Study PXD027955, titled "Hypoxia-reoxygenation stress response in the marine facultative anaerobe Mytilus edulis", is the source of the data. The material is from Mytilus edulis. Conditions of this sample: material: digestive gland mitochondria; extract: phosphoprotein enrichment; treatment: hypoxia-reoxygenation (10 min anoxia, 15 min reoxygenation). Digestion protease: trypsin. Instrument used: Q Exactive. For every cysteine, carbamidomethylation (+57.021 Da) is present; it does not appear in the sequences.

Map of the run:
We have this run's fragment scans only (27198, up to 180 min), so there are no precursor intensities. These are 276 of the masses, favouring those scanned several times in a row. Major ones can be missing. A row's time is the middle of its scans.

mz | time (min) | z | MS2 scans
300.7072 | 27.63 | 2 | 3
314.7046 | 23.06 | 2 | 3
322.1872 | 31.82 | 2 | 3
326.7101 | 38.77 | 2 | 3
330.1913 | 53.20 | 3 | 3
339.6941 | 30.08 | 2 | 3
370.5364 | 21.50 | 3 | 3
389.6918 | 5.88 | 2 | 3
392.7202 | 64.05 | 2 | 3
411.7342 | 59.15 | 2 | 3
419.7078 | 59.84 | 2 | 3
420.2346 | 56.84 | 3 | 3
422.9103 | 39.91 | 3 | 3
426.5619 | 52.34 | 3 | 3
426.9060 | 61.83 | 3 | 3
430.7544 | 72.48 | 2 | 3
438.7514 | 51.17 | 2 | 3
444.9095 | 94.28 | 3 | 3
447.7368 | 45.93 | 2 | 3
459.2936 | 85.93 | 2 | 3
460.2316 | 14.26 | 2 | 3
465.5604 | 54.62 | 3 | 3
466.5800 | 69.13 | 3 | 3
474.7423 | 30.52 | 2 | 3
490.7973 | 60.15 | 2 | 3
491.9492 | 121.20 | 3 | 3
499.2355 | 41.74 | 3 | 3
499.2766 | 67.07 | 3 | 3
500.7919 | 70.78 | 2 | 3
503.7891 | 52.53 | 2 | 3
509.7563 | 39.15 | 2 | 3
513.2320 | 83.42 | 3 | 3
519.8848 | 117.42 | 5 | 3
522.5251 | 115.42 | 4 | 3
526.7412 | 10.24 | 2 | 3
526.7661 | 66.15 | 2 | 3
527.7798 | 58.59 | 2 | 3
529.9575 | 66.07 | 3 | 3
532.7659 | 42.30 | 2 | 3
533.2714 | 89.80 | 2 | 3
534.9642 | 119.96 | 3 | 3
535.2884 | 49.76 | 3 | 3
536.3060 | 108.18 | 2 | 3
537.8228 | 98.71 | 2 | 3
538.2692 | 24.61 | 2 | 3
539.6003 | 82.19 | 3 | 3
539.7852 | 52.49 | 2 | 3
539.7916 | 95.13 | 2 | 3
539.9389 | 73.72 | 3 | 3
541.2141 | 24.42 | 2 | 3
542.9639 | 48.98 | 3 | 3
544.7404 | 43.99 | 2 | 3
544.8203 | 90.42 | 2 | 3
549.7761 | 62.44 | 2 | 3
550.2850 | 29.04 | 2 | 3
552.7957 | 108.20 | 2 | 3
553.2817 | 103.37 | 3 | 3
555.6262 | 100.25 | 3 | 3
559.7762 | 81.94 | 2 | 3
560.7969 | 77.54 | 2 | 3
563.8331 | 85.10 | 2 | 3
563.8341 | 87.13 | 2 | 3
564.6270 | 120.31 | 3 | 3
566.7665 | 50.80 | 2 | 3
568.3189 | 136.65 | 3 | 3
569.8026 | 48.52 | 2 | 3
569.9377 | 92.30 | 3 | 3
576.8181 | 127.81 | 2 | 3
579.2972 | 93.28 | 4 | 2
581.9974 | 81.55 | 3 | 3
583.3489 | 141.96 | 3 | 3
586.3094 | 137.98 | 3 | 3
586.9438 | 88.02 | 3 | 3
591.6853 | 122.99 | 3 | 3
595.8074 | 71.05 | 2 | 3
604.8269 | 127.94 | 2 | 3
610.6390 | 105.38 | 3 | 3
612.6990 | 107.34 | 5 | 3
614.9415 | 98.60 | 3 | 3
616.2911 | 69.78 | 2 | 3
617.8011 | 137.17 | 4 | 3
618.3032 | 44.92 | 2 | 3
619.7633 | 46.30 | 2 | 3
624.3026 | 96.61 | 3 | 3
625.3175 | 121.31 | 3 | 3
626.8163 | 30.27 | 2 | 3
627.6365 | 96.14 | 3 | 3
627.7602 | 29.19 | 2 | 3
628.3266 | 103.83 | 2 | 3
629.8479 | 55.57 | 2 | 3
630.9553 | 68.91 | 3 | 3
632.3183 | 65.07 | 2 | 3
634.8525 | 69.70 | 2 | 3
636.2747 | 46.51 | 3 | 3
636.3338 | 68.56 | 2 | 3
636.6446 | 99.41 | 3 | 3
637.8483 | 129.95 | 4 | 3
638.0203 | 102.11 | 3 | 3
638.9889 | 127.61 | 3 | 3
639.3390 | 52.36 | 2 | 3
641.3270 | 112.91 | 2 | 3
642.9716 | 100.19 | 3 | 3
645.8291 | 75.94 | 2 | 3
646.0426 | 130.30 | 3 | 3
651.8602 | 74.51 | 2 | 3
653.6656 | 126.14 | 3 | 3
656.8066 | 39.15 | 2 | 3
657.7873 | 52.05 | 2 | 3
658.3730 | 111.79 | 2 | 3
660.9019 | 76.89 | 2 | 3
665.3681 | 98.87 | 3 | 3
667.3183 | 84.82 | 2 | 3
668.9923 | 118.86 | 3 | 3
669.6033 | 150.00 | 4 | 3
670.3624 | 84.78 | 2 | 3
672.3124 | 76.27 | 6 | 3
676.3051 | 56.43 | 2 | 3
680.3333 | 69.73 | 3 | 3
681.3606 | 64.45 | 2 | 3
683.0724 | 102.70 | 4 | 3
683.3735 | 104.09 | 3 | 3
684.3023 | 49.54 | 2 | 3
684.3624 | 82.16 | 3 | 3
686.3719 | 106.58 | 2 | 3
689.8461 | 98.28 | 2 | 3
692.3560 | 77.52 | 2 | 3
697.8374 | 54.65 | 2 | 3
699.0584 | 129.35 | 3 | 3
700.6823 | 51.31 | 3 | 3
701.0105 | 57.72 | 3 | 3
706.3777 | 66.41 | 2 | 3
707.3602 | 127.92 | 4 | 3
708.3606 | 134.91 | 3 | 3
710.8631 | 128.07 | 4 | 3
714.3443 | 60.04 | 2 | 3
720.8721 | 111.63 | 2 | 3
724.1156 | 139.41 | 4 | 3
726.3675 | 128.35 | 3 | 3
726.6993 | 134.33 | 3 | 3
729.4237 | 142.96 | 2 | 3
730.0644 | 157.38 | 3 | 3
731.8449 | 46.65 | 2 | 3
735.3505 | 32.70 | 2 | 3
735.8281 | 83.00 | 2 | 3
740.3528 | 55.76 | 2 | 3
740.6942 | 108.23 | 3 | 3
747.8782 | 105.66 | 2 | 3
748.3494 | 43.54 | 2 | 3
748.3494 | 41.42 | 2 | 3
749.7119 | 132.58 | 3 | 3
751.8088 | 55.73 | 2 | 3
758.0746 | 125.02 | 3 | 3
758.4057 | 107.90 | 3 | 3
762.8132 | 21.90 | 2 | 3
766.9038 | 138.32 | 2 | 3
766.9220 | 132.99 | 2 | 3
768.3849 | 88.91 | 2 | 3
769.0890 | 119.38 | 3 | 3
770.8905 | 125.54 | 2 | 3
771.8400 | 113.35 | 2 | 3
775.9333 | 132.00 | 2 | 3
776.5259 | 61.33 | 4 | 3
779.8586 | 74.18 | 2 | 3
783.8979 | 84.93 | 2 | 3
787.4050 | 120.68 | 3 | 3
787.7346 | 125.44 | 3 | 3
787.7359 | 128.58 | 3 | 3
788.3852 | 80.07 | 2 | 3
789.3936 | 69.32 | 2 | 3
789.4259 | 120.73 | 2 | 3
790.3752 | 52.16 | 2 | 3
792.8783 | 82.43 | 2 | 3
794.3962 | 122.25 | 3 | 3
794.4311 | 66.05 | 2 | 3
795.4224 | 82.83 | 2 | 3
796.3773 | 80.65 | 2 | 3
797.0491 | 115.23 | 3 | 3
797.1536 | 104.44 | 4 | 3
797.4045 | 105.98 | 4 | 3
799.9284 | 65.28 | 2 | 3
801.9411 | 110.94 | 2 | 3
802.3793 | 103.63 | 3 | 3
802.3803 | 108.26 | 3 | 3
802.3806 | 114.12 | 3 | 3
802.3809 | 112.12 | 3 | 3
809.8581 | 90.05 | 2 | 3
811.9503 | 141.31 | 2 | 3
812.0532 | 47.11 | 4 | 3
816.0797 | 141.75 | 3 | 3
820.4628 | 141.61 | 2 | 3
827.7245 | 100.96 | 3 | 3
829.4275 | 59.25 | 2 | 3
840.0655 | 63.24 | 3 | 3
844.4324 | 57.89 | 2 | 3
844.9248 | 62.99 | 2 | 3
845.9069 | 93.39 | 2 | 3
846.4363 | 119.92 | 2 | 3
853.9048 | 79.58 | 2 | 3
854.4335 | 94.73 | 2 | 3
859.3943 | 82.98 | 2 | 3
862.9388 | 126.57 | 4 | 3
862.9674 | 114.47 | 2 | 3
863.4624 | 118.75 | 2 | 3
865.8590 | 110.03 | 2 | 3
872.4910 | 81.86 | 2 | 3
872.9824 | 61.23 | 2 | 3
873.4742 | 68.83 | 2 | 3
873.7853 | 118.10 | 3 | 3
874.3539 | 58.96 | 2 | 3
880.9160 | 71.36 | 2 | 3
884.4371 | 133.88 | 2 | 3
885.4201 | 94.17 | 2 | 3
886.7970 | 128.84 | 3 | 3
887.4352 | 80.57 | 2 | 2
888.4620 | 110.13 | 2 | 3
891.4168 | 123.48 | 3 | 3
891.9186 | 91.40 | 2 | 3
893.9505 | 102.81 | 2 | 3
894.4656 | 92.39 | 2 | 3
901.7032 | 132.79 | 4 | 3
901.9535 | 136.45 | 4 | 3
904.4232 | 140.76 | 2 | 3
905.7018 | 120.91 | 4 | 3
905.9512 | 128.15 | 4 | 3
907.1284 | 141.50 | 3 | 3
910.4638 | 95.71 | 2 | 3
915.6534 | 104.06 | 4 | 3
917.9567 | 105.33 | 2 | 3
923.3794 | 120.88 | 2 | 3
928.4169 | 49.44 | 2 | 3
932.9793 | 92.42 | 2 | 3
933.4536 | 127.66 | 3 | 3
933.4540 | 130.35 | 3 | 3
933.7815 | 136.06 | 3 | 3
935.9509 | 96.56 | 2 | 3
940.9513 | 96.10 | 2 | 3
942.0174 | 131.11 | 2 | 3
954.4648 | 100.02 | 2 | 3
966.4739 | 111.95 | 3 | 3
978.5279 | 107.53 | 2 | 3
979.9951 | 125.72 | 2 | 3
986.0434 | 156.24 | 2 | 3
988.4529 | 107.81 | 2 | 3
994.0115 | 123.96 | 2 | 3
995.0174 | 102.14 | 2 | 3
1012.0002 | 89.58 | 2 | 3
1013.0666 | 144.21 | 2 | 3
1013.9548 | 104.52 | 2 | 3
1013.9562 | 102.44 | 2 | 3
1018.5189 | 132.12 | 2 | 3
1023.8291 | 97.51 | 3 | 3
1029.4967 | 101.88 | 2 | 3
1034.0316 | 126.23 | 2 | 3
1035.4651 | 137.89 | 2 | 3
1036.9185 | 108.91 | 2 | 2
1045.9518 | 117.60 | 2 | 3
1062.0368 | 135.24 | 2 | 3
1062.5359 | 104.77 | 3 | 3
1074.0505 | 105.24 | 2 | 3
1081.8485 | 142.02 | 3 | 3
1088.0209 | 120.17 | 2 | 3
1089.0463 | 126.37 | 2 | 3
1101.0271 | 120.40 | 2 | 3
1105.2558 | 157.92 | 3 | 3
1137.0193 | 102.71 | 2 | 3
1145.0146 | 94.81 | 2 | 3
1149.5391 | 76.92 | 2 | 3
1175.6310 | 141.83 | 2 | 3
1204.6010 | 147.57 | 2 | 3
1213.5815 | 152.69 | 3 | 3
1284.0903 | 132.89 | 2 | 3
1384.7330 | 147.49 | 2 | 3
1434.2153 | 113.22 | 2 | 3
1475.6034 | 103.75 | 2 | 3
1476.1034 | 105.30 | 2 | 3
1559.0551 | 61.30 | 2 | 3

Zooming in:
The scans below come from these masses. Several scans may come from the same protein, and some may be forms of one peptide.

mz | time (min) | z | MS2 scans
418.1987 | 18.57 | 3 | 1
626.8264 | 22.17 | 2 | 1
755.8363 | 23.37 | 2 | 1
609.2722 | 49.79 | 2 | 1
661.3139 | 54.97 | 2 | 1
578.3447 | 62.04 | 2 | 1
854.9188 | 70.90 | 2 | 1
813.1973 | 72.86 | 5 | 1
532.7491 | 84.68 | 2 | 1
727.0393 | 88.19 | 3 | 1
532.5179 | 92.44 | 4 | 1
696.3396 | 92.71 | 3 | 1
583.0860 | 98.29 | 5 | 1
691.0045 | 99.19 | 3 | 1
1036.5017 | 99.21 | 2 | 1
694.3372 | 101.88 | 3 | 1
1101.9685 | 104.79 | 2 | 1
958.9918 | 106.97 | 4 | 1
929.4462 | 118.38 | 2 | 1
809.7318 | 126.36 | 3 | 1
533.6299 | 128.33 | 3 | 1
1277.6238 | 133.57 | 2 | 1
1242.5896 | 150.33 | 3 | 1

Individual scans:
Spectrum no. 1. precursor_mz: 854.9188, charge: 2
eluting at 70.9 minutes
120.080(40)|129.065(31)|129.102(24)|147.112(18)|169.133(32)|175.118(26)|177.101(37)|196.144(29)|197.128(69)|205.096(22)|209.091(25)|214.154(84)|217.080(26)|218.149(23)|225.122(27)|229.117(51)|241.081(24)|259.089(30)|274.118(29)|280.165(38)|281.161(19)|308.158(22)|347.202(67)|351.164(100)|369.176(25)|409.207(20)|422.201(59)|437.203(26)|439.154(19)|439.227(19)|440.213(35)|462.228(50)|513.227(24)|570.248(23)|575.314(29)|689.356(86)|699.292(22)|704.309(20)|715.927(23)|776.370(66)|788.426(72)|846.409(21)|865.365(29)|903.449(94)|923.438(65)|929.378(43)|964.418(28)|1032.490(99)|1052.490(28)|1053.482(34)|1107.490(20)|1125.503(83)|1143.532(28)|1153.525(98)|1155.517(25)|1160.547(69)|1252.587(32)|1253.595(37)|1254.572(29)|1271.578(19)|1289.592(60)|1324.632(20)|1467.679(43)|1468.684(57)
Best candidate: QIGSAVTEFGCNQVAK (high, 99%)
Source protein: PLIN2 (MEDL_52588, A0A8S3UGE5)
Peak assignments:
y10 1153.525
a2 214.154
y7 776.370
y8 923.438
y14 isotope 1468.684
y8^2 462.228
y14 1467.679
immonium F 120.080
y11 isotope 1253.595
b5-NH3 440.213
y11 1252.587
y9 1052.490
b2-NH3 225.122
b4-NH3 369.176
y1-H2O 129.102
y2 218.149
precursor-NH3^2 846.409
b3-H2O 281.161
b5-H2O 439.227
y1 147.112
Likely also present: GFSEEQEDVNIDATR, charge 2, m/z 855.38; its peaks: y1 175.118, b2 205.096, y3 347.202, y5 575.314, y6 689.356, y7 788.426, y8 903.449, y9 1032.490, y10 1160.547, y11 1289.592

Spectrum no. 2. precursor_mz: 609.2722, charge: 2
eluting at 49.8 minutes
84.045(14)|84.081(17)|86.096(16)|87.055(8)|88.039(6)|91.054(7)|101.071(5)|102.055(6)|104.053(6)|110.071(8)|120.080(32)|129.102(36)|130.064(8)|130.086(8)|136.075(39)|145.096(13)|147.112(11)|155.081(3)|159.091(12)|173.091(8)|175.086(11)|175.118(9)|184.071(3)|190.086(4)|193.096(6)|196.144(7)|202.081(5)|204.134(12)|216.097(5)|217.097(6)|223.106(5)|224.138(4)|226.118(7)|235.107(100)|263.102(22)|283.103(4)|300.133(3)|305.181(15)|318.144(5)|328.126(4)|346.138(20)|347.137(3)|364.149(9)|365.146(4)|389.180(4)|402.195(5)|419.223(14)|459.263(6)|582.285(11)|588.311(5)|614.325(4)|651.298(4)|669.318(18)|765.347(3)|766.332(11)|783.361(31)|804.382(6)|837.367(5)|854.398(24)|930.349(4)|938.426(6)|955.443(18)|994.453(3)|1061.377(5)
Best candidate: DFTANSYNTGK (high, 99%)
Source protein: PLIN2 (MEDL_52588, A0A8S3UGE5)
Peak assignments:
a2 235.107
immonium Y 136.075
y1-H2O 129.102
immonium F 120.080
y7 783.361
y8 854.398
b2 263.102
b3-H2O 346.138
y6 669.318
y9 955.443
immonium K-NH3 84.081
y3 305.181
y4 419.223
int TA-CO 145.096
y2 204.134
y1 147.112
y5 582.285
y7-NH3 766.332
b3 364.149
int TA 173.091
y1-NH3 130.086
immonium N 87.055
y9-NH3 938.426
a1 88.039
y4-NH3 402.195
int NT 216.097
int NS 202.081
y8-NH3 837.367
int NSY 365.146
int TA-H2O 155.081
int NSY-H2O 347.137
y7-H2O 765.347
int NS-H2O 184.071

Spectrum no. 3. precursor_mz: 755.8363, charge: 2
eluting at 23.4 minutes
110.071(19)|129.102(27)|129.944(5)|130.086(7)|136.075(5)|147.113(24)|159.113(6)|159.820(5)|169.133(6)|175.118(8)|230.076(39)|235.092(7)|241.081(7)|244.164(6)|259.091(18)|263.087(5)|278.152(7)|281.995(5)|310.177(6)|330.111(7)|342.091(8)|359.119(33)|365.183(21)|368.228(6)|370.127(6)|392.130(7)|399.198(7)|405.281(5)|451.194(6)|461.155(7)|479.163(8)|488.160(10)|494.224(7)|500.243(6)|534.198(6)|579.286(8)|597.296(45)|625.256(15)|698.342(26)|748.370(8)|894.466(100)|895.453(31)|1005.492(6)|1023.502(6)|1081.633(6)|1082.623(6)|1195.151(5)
Best candidate: NDEEEPVTPTHDK (high, 99%)
Source protein: FGD4 (MEDL_8697, A0A8S3QAB0)
Peak assignments:
y8 894.466
y5 597.296
b2 230.076
b3 359.119
y1-H2O 129.102
y6 698.342
y1 147.113
immonium H 110.071
int EE 259.091
b4 488.160
y5-H2O 579.286
b3-NH3 342.091
int EE-H2O 241.081
y3 399.198
y1-NH3 130.086
y9 1023.502
y4 500.243
y9-H2O 1005.492
int PTHD 451.194

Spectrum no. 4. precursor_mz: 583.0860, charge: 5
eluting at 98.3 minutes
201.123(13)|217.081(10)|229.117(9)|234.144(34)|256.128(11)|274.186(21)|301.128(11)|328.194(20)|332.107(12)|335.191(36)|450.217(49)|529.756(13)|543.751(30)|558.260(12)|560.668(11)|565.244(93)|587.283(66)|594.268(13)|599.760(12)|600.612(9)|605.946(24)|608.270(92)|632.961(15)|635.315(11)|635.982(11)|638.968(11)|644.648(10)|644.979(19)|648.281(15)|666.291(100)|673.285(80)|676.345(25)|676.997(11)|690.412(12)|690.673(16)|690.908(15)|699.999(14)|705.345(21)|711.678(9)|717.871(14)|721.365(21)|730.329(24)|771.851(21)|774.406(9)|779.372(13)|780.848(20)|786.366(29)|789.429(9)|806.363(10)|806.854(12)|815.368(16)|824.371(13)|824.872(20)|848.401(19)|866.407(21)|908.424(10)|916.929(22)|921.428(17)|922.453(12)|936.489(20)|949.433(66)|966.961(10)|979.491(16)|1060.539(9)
Best candidate: not identified

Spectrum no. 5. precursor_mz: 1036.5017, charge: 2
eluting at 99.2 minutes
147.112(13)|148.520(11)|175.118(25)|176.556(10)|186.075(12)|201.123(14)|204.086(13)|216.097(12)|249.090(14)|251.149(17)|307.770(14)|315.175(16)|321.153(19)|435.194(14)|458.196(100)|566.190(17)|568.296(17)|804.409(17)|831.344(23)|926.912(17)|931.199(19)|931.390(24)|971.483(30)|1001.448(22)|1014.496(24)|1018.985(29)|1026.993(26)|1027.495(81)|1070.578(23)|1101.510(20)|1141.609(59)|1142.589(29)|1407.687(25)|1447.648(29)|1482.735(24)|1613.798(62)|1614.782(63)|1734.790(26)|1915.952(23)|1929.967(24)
Best candidate: GREDMNQVAVFSLATNYR picked at isotope +1 (low, 60%); alternatively GREDMN(deam)QVAVFSLATNYR (very low, 20%); alternatively GREDMNQ(deam)VAVFSLATNYR (very low, 5%)
Source protein: Single-stranded DNA-binding protein (MEDL_68606, A0A8S3VKU0)
Peak assignments under the best match:
b4 458.196
precursor-NH3^2 1027.495
y14 1613.798
y10 1141.609
y8 971.483
precursor-H2O^2 1026.993
y1 175.118
y9 1070.578
b7 831.344
b9 1001.448
y2-NH3 321.153
a3 315.175
int SL 201.123
y3-NH3 435.194
int TN 216.097

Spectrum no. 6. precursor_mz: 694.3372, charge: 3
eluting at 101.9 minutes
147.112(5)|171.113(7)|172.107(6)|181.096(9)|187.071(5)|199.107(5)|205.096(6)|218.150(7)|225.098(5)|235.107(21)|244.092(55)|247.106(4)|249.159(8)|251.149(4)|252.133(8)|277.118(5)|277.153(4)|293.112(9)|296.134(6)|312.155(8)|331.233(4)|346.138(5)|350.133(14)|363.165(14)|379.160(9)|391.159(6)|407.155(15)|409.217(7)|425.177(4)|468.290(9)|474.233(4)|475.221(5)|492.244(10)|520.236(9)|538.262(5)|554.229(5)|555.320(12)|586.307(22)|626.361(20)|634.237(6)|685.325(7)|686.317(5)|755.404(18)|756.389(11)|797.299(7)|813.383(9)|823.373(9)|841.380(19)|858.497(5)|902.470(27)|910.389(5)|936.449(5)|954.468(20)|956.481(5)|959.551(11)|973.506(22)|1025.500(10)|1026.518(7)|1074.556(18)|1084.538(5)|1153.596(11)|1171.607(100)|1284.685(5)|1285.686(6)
Best candidate: AGDFGGEYLPTAFEASHIAK (high, 99%)
Source protein: Uncharacterized protein (MEDL_47423, A0A8S3TU63)
Peak assignments:
y11 1171.607
b3 244.092
y8 902.470
y11^2 586.307
y9 973.506
y6 626.361
y7 755.404
y10 1074.556
int GGEY 407.155
int GEY 350.133
a4 363.165
y5 555.320
y11-H2O 1153.596
y4 468.290
int EY 293.112
int PT-H2O 181.096
int YL-CO 249.159
int PT-CO 171.113
int ASHI 409.217
b8 797.299
y2 218.150
b7 634.237
int FG 205.096
int ASH 296.134
y12 isotope 1285.686
b4 391.159
y12 1284.685
int GE 187.071
int PT 199.107
y9-NH3 956.481
int SH 225.098
b9 910.389
y1 147.112
int FE 277.118
int HI 251.149
y3 331.233
int EASH 425.177
int YL 277.153

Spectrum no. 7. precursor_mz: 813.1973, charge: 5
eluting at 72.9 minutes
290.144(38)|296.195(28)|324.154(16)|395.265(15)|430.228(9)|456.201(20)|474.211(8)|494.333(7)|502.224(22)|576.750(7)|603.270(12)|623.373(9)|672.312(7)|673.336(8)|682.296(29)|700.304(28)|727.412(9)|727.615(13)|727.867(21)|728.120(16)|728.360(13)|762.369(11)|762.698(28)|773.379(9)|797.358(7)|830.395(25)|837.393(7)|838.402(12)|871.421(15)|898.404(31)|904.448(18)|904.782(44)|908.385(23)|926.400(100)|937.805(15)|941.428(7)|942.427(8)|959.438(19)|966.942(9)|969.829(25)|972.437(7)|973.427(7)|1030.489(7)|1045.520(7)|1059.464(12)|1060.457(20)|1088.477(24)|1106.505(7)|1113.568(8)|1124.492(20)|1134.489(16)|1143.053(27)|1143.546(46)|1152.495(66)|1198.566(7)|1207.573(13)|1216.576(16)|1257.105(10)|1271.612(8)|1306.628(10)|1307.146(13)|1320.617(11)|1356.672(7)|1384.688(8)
Best candidate: unassigned

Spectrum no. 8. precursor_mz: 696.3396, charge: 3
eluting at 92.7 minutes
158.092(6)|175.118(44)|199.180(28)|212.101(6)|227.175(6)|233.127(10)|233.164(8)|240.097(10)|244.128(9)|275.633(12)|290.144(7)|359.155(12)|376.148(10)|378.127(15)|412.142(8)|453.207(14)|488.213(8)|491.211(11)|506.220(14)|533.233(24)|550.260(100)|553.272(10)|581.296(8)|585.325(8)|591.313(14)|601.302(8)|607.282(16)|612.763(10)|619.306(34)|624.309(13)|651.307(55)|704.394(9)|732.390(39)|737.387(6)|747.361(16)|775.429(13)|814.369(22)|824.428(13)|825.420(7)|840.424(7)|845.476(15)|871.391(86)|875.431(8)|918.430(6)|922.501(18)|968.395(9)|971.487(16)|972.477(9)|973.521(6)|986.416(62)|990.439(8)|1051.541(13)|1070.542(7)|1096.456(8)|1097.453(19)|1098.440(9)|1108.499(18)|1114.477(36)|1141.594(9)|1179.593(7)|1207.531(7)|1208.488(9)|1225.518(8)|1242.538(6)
Best candidate: GREDM(ox)NQVAVFSLATNYR (fairly high, 90%)
Source protein: Single-stranded DNA-binding protein (MEDL_68606, A0A8S3VKU0)
Peak assignments:
y1 175.118
y5-NH3 607.282
y8 971.487
y5 624.309
y7 824.428
y4 553.272
y10 1141.594
b16^2 875.431
y9 1070.542
y1-NH3 158.092
y6 737.387

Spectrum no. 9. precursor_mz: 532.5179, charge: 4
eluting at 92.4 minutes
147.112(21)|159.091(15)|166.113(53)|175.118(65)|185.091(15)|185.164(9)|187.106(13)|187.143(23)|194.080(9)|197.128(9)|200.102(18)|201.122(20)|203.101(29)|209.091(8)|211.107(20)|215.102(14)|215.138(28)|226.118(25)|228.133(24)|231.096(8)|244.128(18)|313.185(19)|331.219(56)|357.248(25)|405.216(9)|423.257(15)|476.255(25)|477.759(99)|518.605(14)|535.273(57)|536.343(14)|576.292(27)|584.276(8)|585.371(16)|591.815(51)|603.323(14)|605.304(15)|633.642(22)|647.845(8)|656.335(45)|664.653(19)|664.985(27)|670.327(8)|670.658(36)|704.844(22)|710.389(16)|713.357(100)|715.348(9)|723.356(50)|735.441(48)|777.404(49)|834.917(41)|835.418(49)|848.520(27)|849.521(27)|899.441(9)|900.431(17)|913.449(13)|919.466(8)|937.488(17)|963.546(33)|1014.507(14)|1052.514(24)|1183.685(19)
Best candidate: VQTEDKNEIDTLFFDRR picked at isotope +1 (high, 99%)
Source protein: Protein ABHD16A,Protein ABHD16B (MEDL_22291, A0A8S3RP73)
Peak assignments:
y11^2 713.357
y7^2 477.759
y1 175.118
y8^2 535.273
y2 331.219
y2^2 166.113
y9^2 591.815
y5-NH3 723.356
y13^2 isotope 835.418
y12^2 777.404
y10^2 656.335
y13^2 834.917
int TE-CO 203.101
int TL 215.138
y4-NH3 576.292
b2 228.133
y8-NH3 1052.514
int TL-CO 187.143
y15^3 633.642
y11-NH3^2 704.844
b2-NH3 211.107
int DK 244.128
y7-NH3 937.488
y12^3 518.605
int TL-H2O 197.128
y14^2 899.441
int TE 231.096

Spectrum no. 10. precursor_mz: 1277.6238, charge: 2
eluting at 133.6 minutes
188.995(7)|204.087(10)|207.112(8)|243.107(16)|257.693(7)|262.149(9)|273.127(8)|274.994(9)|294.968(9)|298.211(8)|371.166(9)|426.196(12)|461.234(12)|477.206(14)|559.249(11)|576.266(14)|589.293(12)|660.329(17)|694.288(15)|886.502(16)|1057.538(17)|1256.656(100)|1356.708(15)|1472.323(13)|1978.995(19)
Best candidate: SFQNVNSYEEVPSWLLAQAQDK picked at isotope +1 (fairly high, 90%)
Source protein: PLIN2 (MEDL_52588, A0A8S3UGE5)
Peak assignments:
y11 1256.656
y6 660.329
int QN 243.107
y8 886.502
b4 477.206
y4 461.234
y5 589.293
b5-NH3 559.249
int LLA 298.211
a2 207.112

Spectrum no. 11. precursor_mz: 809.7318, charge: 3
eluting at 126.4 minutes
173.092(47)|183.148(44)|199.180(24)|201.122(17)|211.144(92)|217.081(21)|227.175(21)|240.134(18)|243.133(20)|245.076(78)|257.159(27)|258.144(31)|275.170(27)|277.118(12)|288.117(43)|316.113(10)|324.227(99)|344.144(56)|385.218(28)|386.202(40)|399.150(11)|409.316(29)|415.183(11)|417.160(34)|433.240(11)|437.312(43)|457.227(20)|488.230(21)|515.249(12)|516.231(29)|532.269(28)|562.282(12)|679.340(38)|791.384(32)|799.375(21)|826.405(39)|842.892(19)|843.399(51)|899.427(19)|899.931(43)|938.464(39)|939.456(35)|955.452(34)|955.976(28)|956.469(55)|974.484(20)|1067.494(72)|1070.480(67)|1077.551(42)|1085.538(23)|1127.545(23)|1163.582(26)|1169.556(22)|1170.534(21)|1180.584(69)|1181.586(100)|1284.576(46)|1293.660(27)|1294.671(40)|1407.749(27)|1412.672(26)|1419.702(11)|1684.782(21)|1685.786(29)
Best candidate: no confident match
Seems to contain ions of: LPLIIEFTQESAQK, charge 2, m/z 808.95; its peaks: b2 211.144, y2 275.170, b3 324.227, y4 433.240, b4 437.312, y5 562.282, y7 791.384, y8 938.464, y9 1067.494, y10 1180.584, y11 1293.660

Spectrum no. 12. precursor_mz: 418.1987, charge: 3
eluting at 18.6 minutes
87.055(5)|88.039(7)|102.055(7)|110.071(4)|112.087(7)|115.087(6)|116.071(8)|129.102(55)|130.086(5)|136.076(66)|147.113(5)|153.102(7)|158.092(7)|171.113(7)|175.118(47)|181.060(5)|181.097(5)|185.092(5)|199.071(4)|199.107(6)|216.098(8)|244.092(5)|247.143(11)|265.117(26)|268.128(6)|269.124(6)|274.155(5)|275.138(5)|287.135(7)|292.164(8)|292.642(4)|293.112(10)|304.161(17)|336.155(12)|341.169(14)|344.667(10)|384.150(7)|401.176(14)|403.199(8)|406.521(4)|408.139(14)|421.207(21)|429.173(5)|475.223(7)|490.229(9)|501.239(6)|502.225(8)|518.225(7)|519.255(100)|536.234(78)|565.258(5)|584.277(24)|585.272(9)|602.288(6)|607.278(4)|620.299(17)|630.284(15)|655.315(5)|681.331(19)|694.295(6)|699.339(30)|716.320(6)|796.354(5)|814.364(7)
Best candidate: KYEDPTTNER (high, 99%)
Source protein: Single-stranded DNA-binding protein (MEDL_68606, A0A8S3VKU0)
Peak assignments:
y4 519.255
b4 536.234
immonium Y 136.076
y1 175.118
y6-H2O 699.339
int YE-CO 265.117
b3 421.207
y5 620.299
y2 304.161
int YED 408.139
y3-NH3 401.176
int YE 293.112
b3-H2O 403.199
b2 292.164
int TN 216.098
y4-NH3 502.225
immonium E 102.055
int PT-CO 171.113
immonium D 88.039
y2-NH3 287.135
b4-H2O 518.225
y7-H2O 814.364
y1-NH3 158.092
immonium R-NH3 112.087
y5-H2O 602.288
b6-H2O 716.320
int PT 199.107
y4-H2O 501.239
int PT-H2O 181.097
b2-NH3 275.138
immonium N 87.055
b2-H2O 274.155
int NE 244.092

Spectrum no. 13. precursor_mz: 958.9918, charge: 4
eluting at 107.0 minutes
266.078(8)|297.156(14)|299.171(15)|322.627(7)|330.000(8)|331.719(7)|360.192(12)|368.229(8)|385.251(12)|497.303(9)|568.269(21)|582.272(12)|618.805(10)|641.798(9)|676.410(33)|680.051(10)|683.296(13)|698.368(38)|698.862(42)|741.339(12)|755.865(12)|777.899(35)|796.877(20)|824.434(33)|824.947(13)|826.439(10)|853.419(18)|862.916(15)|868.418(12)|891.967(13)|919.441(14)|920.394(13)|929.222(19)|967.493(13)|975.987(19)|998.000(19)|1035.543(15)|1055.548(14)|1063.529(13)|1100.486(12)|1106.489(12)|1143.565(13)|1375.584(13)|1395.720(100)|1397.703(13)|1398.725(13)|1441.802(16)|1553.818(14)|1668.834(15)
Best candidate: LDTTHN(deam)GKPSQETVTLLNVLDGTPTYDKDYKPLR picked at isotope +2 (fairly high, 90%)
Source protein: Uncharacterized protein (MEDL_47423, A0A8S3TU63)
Peak assignments:
y11 1395.720
y11^2 698.368
y5 676.410
b5 568.269
b15-H2O^2 796.877
b18^2 975.987
y17^2 998.000
b16-H2O^2 853.419
y14 1668.834
y13 1553.818
b6 683.296
b18-NH3^2 967.493
y3 385.251
b8 868.418
b11-NH3^2 582.272
y3-NH3 368.229

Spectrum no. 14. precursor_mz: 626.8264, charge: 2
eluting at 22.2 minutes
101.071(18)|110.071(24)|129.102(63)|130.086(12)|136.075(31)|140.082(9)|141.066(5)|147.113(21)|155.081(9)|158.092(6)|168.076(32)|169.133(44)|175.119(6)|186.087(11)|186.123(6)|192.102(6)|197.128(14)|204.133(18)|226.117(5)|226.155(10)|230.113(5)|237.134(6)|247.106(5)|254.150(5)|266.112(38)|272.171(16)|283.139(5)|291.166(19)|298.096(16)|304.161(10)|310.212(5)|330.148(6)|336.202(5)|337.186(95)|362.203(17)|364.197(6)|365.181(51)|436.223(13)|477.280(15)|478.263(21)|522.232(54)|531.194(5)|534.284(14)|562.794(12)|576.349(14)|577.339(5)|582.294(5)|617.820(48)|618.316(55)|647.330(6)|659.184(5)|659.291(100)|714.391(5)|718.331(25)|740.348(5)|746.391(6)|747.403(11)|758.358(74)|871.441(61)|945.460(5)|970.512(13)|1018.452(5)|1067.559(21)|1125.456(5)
Best candidate: QGPVLVHCASGK (high, 99%)
Source protein: Uncharacterized protein (MEDL_47423, A0A8S3TU63)
Peak assignments:
y6 659.291
y7 758.358
y1-H2O 129.102
y8 871.441
precursor-NH3^2 618.316
y5 522.232
b4-NH3 365.181
precursor-H2O^2 617.820
int PV-CO 169.133
b3-NH3 266.112
b2-H2O 168.076
immonium H 110.071
b5-NH3 478.263
y1 147.113
y10 1067.559
y3 291.166
y2 204.133
a1 101.071
y4 362.203
int HC 298.096
b5-H2O 477.280
y10^2 534.284
b6-H2O 576.349
int PV 197.128
y8^2 436.223
y9 970.512
y11^2 562.794
y1-NH3 130.086
b2 186.087
int GP 155.081
b4-H2O 364.197
a2 158.092
int VH 237.134
y2-H2O 186.123
y6^2 330.148
int PVL 310.212
b9-NH3 945.460
b3 283.139
b7-NH3 714.391
int GPV 254.150
y7-H2O 740.348

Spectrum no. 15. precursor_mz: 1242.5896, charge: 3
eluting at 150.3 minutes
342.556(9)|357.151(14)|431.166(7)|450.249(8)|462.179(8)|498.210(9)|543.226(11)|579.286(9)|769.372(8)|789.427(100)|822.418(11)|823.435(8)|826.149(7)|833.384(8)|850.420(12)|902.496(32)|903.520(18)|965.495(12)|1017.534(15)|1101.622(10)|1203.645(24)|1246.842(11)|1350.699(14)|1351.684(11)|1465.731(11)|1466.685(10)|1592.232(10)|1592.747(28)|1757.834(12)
Best candidate: QNNWPPLPGFCPVGPCFYQDFSVDIPLEFQR picked at isotope +1 (medium, 65%); alternatively QNNWPPLPGFCPVGPCFYQ(deam)DFSVDIPLEFQR (very low, 20%)
Source protein: Secretory carrier-associated membrane protein (MEDL_32525, A0A8S3SJW0)
Peak assignments under the best match:
y6 789.427
y7 902.496
y10 1203.645
y8 1017.534
b3 357.151
y11 1350.699
b7 850.420
y12 1465.731
b4 543.226
y4 579.286
int PGFC 462.179
b7-NH3 833.384
y3 450.249

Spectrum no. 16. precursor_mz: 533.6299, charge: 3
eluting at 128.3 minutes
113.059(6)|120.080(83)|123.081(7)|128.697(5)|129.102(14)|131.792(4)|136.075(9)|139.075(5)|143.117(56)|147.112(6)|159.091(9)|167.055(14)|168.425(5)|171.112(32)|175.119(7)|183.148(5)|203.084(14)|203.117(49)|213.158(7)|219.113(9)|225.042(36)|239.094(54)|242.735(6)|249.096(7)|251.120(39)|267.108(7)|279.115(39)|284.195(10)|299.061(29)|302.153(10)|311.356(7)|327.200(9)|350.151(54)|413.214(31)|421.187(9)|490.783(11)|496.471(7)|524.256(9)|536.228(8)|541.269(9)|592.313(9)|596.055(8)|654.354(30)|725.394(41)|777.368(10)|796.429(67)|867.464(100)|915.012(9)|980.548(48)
Best candidate: VAFMAVLAAALQHEK (high, 99%)
Source protein: Uncharacterized protein (MEDL_47423, A0A8S3TU63)
Peak assignments:
y8 867.464
immonium F 120.080
y7 796.429
a2 143.117
int AFM 350.151
y9 980.548
y6 725.394
int FM 279.115
int FM-CO 251.120
b2 171.112
y3 413.214
y5 654.354
y1-H2O 129.102
int MA 203.084
y9^2 490.783
int AVL 284.195
int MAV 302.153
y4 541.269
int LAAA 327.200
int AFMA 421.187
int AF 219.113
int HE 267.108
int HE-H2O 249.096
int VL 213.158
y1 147.112

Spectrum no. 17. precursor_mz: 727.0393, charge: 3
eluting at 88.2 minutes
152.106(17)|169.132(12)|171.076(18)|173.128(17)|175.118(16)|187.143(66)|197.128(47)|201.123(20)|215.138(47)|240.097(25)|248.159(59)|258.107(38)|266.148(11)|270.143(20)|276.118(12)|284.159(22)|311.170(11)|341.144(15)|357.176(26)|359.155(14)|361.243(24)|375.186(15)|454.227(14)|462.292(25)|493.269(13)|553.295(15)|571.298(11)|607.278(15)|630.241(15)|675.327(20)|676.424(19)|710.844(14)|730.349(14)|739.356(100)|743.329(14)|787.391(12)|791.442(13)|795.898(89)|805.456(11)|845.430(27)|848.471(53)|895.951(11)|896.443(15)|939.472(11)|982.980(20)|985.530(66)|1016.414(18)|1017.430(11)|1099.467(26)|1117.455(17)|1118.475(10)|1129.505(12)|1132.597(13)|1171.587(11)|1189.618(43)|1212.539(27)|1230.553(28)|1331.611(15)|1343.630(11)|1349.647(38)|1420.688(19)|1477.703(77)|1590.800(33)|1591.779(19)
Best candidate: LTSSTVLGACGFHGDTLTLTK (high, 99%)
Source protein: Proteasome subunit beta (MEDL_14740, A0A8S3QZD1)
Peak assignments:
y14^2 739.356
y15^2 795.898
y14 1477.703
y9 985.530
a2 187.143
y2 248.159
y8 848.471
b2-H2O 197.128
b2 215.138
y11 1189.618
int TSS-H2O 258.107
y12 1349.647
y15 1590.800
y16^2 845.430
y4 462.292
y3 361.243
b3-H2O 284.159
int TV 201.123
y12^2 675.327
y19^2 982.980
y13 1420.688
y6 676.424
int TV-CO 173.128
int SSTV 375.186
y14-H2O^2 730.349
y13^2 710.844
y9^2 493.269
y7 791.442
y10 1132.597
int TSS 276.118
y15-NH3^2 787.391
y17^2 895.951
y18^2 939.472

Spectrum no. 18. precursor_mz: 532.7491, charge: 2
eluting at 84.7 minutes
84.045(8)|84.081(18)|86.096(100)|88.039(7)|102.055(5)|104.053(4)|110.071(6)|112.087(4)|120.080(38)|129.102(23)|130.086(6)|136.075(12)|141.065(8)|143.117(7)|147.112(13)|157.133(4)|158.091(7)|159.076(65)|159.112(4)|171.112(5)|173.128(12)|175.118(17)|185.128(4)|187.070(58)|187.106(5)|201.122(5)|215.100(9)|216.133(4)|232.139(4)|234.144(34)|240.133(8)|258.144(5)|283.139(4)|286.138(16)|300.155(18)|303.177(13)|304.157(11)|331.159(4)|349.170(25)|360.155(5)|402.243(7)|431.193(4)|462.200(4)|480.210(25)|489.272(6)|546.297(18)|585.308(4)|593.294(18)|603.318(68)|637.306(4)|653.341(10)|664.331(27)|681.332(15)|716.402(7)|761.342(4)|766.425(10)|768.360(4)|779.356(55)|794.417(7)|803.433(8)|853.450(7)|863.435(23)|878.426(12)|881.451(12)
Best candidate: DAVDALMDSK (high, 99%)
Source protein: Translocation protein SEC62 (MEDL_47116, A0A8S3U0C8)
Peak assignments:
immonium L/I 86.096
a2 159.076
b2 187.070
y7 779.356
y2 234.144
y6 664.331
y3 349.170
y4 480.210
y1-H2O 129.102
immonium K-NH3 84.081
y5 593.294
int DAL 300.155
b3 286.138
y1 147.112
y8 878.426
int VD 215.100
int AV-CO 143.117
a1 88.039
y1-NH3 130.086
int LMD 360.155
int VD-CO 187.106
a3 258.144
int AV 171.112
y2-H2O 216.133
int AL-CO 157.133
y7-H2O 761.342
int AL 185.128
y4-H2O 462.200
int DALM 431.193
y3-H2O 331.159
immonium M 104.053

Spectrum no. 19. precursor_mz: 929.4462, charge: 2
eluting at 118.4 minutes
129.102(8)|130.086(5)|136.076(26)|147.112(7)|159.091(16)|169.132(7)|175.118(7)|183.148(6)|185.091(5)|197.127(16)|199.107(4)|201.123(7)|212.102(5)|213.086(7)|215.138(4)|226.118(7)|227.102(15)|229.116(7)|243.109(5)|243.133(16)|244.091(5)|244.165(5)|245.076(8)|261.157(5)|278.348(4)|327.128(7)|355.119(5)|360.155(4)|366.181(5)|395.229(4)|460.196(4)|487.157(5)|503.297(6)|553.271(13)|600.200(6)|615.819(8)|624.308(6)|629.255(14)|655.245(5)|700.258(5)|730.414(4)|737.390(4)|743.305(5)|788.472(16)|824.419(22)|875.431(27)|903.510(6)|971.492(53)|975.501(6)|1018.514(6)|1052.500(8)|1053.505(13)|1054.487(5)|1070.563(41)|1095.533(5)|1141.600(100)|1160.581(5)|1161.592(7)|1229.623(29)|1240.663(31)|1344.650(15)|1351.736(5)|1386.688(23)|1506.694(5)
Against scan 8, this peptide measures about 229.12 Da lighter. Recurring here: that scan's y1, y4, y5, y6, y7, y8, y9 and y10.
Best candidate: EDMNQVAVFSLATNYR (high, 99%)
Source protein: Single-stranded DNA-binding protein (MEDL_68606, A0A8S3VKU0)
Peak assignments:
y10 1141.600
y8 971.492
y9 1070.563
y11 1240.663
immonium Y 136.076
y7 824.419
y4 553.271
b2 245.076
int SL 201.123
y1 175.118
y5 624.308
int NQ 243.109
b6-NH3 700.258
y6 737.390

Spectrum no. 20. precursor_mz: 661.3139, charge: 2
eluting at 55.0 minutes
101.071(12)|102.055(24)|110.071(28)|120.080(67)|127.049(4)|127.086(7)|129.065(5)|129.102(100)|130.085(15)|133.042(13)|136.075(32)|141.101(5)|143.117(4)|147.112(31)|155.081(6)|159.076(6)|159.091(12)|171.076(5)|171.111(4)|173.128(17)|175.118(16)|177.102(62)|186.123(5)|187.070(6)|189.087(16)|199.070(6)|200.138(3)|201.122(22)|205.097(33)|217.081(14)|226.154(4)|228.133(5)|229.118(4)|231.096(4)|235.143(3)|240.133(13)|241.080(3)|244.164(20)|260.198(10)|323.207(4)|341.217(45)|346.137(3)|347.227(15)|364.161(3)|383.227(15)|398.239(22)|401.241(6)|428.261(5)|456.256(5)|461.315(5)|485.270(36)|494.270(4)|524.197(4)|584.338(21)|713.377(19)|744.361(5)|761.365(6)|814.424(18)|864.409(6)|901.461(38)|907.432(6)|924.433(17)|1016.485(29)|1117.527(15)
Best candidate: GFTDSTEVSGPPK (high, 99%)
Source protein: FGD4 (MEDL_8697, A0A8S3QAB0)
Peak assignments:
y1-H2O 129.102
immonium F 120.080
a2 177.102
y3 341.217
y9 901.461
y5 485.270
b2 205.097
y1 147.112
y10 1016.485
immonium E 102.055
y4 398.239
int EV-CO 201.122
y6 584.338
y2 244.164
y7 713.377
y8 814.424
int ST 189.087
y11 1117.527
y1-NH3 130.085
int TD 217.081
int GP-CO 127.086
int GP 155.081
int TD-H2O 199.070
int ST-H2O 171.076
int TE 231.096
y2-H2O 226.154
y3-H2O 323.207
int EV 229.118

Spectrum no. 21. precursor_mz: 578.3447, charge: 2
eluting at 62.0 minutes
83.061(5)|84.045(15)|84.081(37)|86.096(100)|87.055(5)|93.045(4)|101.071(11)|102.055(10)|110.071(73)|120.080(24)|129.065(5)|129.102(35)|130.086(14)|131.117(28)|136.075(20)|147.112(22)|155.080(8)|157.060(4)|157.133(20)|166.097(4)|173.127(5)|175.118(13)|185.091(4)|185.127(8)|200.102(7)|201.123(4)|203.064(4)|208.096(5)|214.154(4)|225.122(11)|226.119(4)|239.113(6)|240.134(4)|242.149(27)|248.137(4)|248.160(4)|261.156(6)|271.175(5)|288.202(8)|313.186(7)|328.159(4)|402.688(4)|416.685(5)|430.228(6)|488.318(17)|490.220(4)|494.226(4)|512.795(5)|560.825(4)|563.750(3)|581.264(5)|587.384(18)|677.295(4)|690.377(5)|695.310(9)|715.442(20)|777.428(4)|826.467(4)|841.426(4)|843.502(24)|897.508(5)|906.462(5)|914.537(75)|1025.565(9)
Best candidate: LQAQQVSILR (high, 99%)
Source protein: TMEM33 (MEDL_62230, A0A8S3UWX8)
Peak assignments:
immonium L/I 86.096
y8 914.537
b2 242.149
y7 843.502
y6 715.442
y5 587.384
y4 488.318
immonium Q-NH3 84.045
y1 175.118
immonium Q 101.071
b2-NH3 225.122
y9-NH3 1025.565
y2 288.202
int QA 200.102
b3 313.186
y9-H2O^2 512.795
y8-NH3 897.508
int SI-CO 173.127
y2-NH3 271.175
int QAQ 328.159
int SI 201.123
y7-NH3 826.467
a2 214.154

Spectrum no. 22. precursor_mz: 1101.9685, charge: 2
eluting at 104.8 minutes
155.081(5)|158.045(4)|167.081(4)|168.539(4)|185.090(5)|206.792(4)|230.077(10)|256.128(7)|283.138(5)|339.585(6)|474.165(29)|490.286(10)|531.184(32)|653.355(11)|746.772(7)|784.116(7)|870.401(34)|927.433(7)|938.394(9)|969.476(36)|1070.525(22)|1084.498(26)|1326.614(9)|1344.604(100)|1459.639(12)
Best candidate: VPEGCWEPYCDYIATWR picked at isotope +1 (low, 60%)
Source protein: Cytochrome b561 domain-containing protein (MEDL_32161, A0A8S3SIF0), if the peptide is right
Peak assignments:
y10 1344.604
y8 1084.498
y10-H2O 1326.614

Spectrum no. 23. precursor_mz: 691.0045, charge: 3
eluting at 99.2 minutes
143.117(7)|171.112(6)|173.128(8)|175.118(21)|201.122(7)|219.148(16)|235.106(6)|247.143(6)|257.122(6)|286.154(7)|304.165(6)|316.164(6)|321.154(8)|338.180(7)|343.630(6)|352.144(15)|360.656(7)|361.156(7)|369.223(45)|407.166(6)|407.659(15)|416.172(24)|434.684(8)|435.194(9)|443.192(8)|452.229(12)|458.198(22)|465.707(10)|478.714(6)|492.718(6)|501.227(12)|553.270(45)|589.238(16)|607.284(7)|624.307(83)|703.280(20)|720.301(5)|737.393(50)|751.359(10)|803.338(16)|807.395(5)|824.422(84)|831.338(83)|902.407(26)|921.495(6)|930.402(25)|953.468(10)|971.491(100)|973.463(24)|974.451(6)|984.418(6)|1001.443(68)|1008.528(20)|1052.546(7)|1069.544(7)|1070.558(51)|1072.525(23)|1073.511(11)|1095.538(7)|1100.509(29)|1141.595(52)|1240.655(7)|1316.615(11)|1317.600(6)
Compared with scan 8, the neutral mass is about 16.01 Da lighter. Shared peaks include scan 8's y1, y4, y5, y6, y7, y8, y9 and y10.
Best candidate: GREDMNQVAVFSLATNYR (high, 99%)
Source protein: Single-stranded DNA-binding protein (MEDL_68606, A0A8S3VKU0)
Peak assignments:
y8 971.491
y7 824.422
b7 831.338
y5 624.307
b9 1001.443
y10 1141.595
y9 1070.558
y6 737.393
y4 553.270
b10 1100.509
a8 902.407
b8 930.402
b7^2 416.172
b4 458.198
y1 175.118
b6 703.280
b5 589.238
int VF-CO 219.148
a7 803.338
b6^2 352.144
b7-NH3^2 407.659
b9^2 501.227
b8^2 465.707
b14-NH3^2 751.359
y3-NH3 435.194
y2-NH3 321.154
int SL-CO 173.128
int VA-CO 143.117
y5-NH3 607.284
int SL 201.122
y9-H2O 1052.546
y2 338.180
y11 1240.655
int FS 235.106
int VF 247.143
b9-NH3 984.418
b7-H2O^2 407.166
int VA 171.112
b6-NH3^2 343.630

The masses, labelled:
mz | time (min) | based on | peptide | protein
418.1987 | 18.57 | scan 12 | KYEDPTTNER | Single-stranded DNA-binding protein (A0A8S3VKU0)
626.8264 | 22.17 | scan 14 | QGPVLVHCASGK | Uncharacterized protein (A0A8S3TU63)
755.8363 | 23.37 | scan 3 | NDEEEPVTPTHDK | FGD4 (A0A8S3QAB0)
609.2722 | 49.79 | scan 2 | DFTANSYNTGK | PLIN2 (A0A8S3UGE5)
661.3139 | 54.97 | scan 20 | GFTDSTEVSGPPK | FGD4 (A0A8S3QAB0)
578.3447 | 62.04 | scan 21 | LQAQQVSILR | TMEM33 (A0A8S3UWX8)
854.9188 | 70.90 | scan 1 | QIGSAVTEFGCNQVAK | PLIN2 (A0A8S3UGE5)
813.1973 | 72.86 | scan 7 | not assigned | -
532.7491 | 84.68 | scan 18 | DAVDALMDSK | Translocation protein SEC62 (A0A8S3U0C8)
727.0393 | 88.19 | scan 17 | LTSSTVLGACGFHGDTLTLTK | Proteasome subunit beta (A0A8S3QZD1)
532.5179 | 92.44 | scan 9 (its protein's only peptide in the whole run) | VQTEDKNEIDTLFFDRR picked at isotope +1 | Protein ABHD16A,Protein ABHD16B (A0A8S3RP73) (rests on one peptide)
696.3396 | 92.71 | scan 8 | GREDM(ox)NQVAVFSLATNYR | Single-stranded DNA-binding protein (A0A8S3VKU0)
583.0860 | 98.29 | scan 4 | not assigned | -
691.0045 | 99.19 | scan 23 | GREDMNQVAVFSLATNYR | Single-stranded DNA-binding protein (A0A8S3VKU0)
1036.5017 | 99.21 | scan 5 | GREDMNQVAVFSLATNYR picked at isotope +1 (uncertain) | Single-stranded DNA-binding protein (A0A8S3VKU0)
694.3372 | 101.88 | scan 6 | AGDFGGEYLPTAFEASHIAK | Uncharacterized protein (A0A8S3TU63)
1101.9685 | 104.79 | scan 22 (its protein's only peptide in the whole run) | VPEGCWEPYCDYIATWR picked at isotope +1 (uncertain) | Cytochrome b561 domain-containing protein (A0A8S3SIF0), if the peptide is right (rests on one peptide)
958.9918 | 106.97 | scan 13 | LDTTHN(deam)GKPSQETVTLLNVLDGTPTYDKDYKPLR picked at isotope +2 | Uncharacterized protein (A0A8S3TU63)
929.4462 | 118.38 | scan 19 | EDMNQVAVFSLATNYR | Single-stranded DNA-binding protein (A0A8S3VKU0)
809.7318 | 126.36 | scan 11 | not assigned | -
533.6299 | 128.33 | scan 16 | VAFMAVLAAALQHEK | Uncharacterized protein (A0A8S3TU63)
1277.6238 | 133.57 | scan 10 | SFQNVNSYEEVPSWLLAQAQDK picked at isotope +1 | PLIN2 (A0A8S3UGE5)
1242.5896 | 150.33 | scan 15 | QNNWPPLPGFCPVGPCFYQDFSVDIPLEFQR picked at isotope +1 (uncertain) | Secretory carrier-associated membrane protein (A0A8S3SJW0)

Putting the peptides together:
- Scans 1, 2 and 10: 3 peptides of PLIN2 (MEDL_52588, A0A8S3UGE5). These scans cover residues 81-91, 99-114 and 307-328 of its 388 residues.
- Scans 3 and 20: 2 peptides of FGD4 (MEDL_8697, A0A8S3QAB0). These scans cover residues 551-563 and 985-997 of its 1121 residues.
- Scans 5, 8, 12, 19 and 23: 3 peptides of Single-stranded DNA-binding protein (MEDL_68606, A0A8S3VKU0). These scans cover residues 50-67 and 116-125 of its 164 residues.
- Scans 6, 13, 14 and 16: 4 peptides of Uncharacterized protein (MEDL_47423, A0A8S3TU63). These scans cover residues 95-114, 270-303, 390-401 and 403-417 of its 459 residues.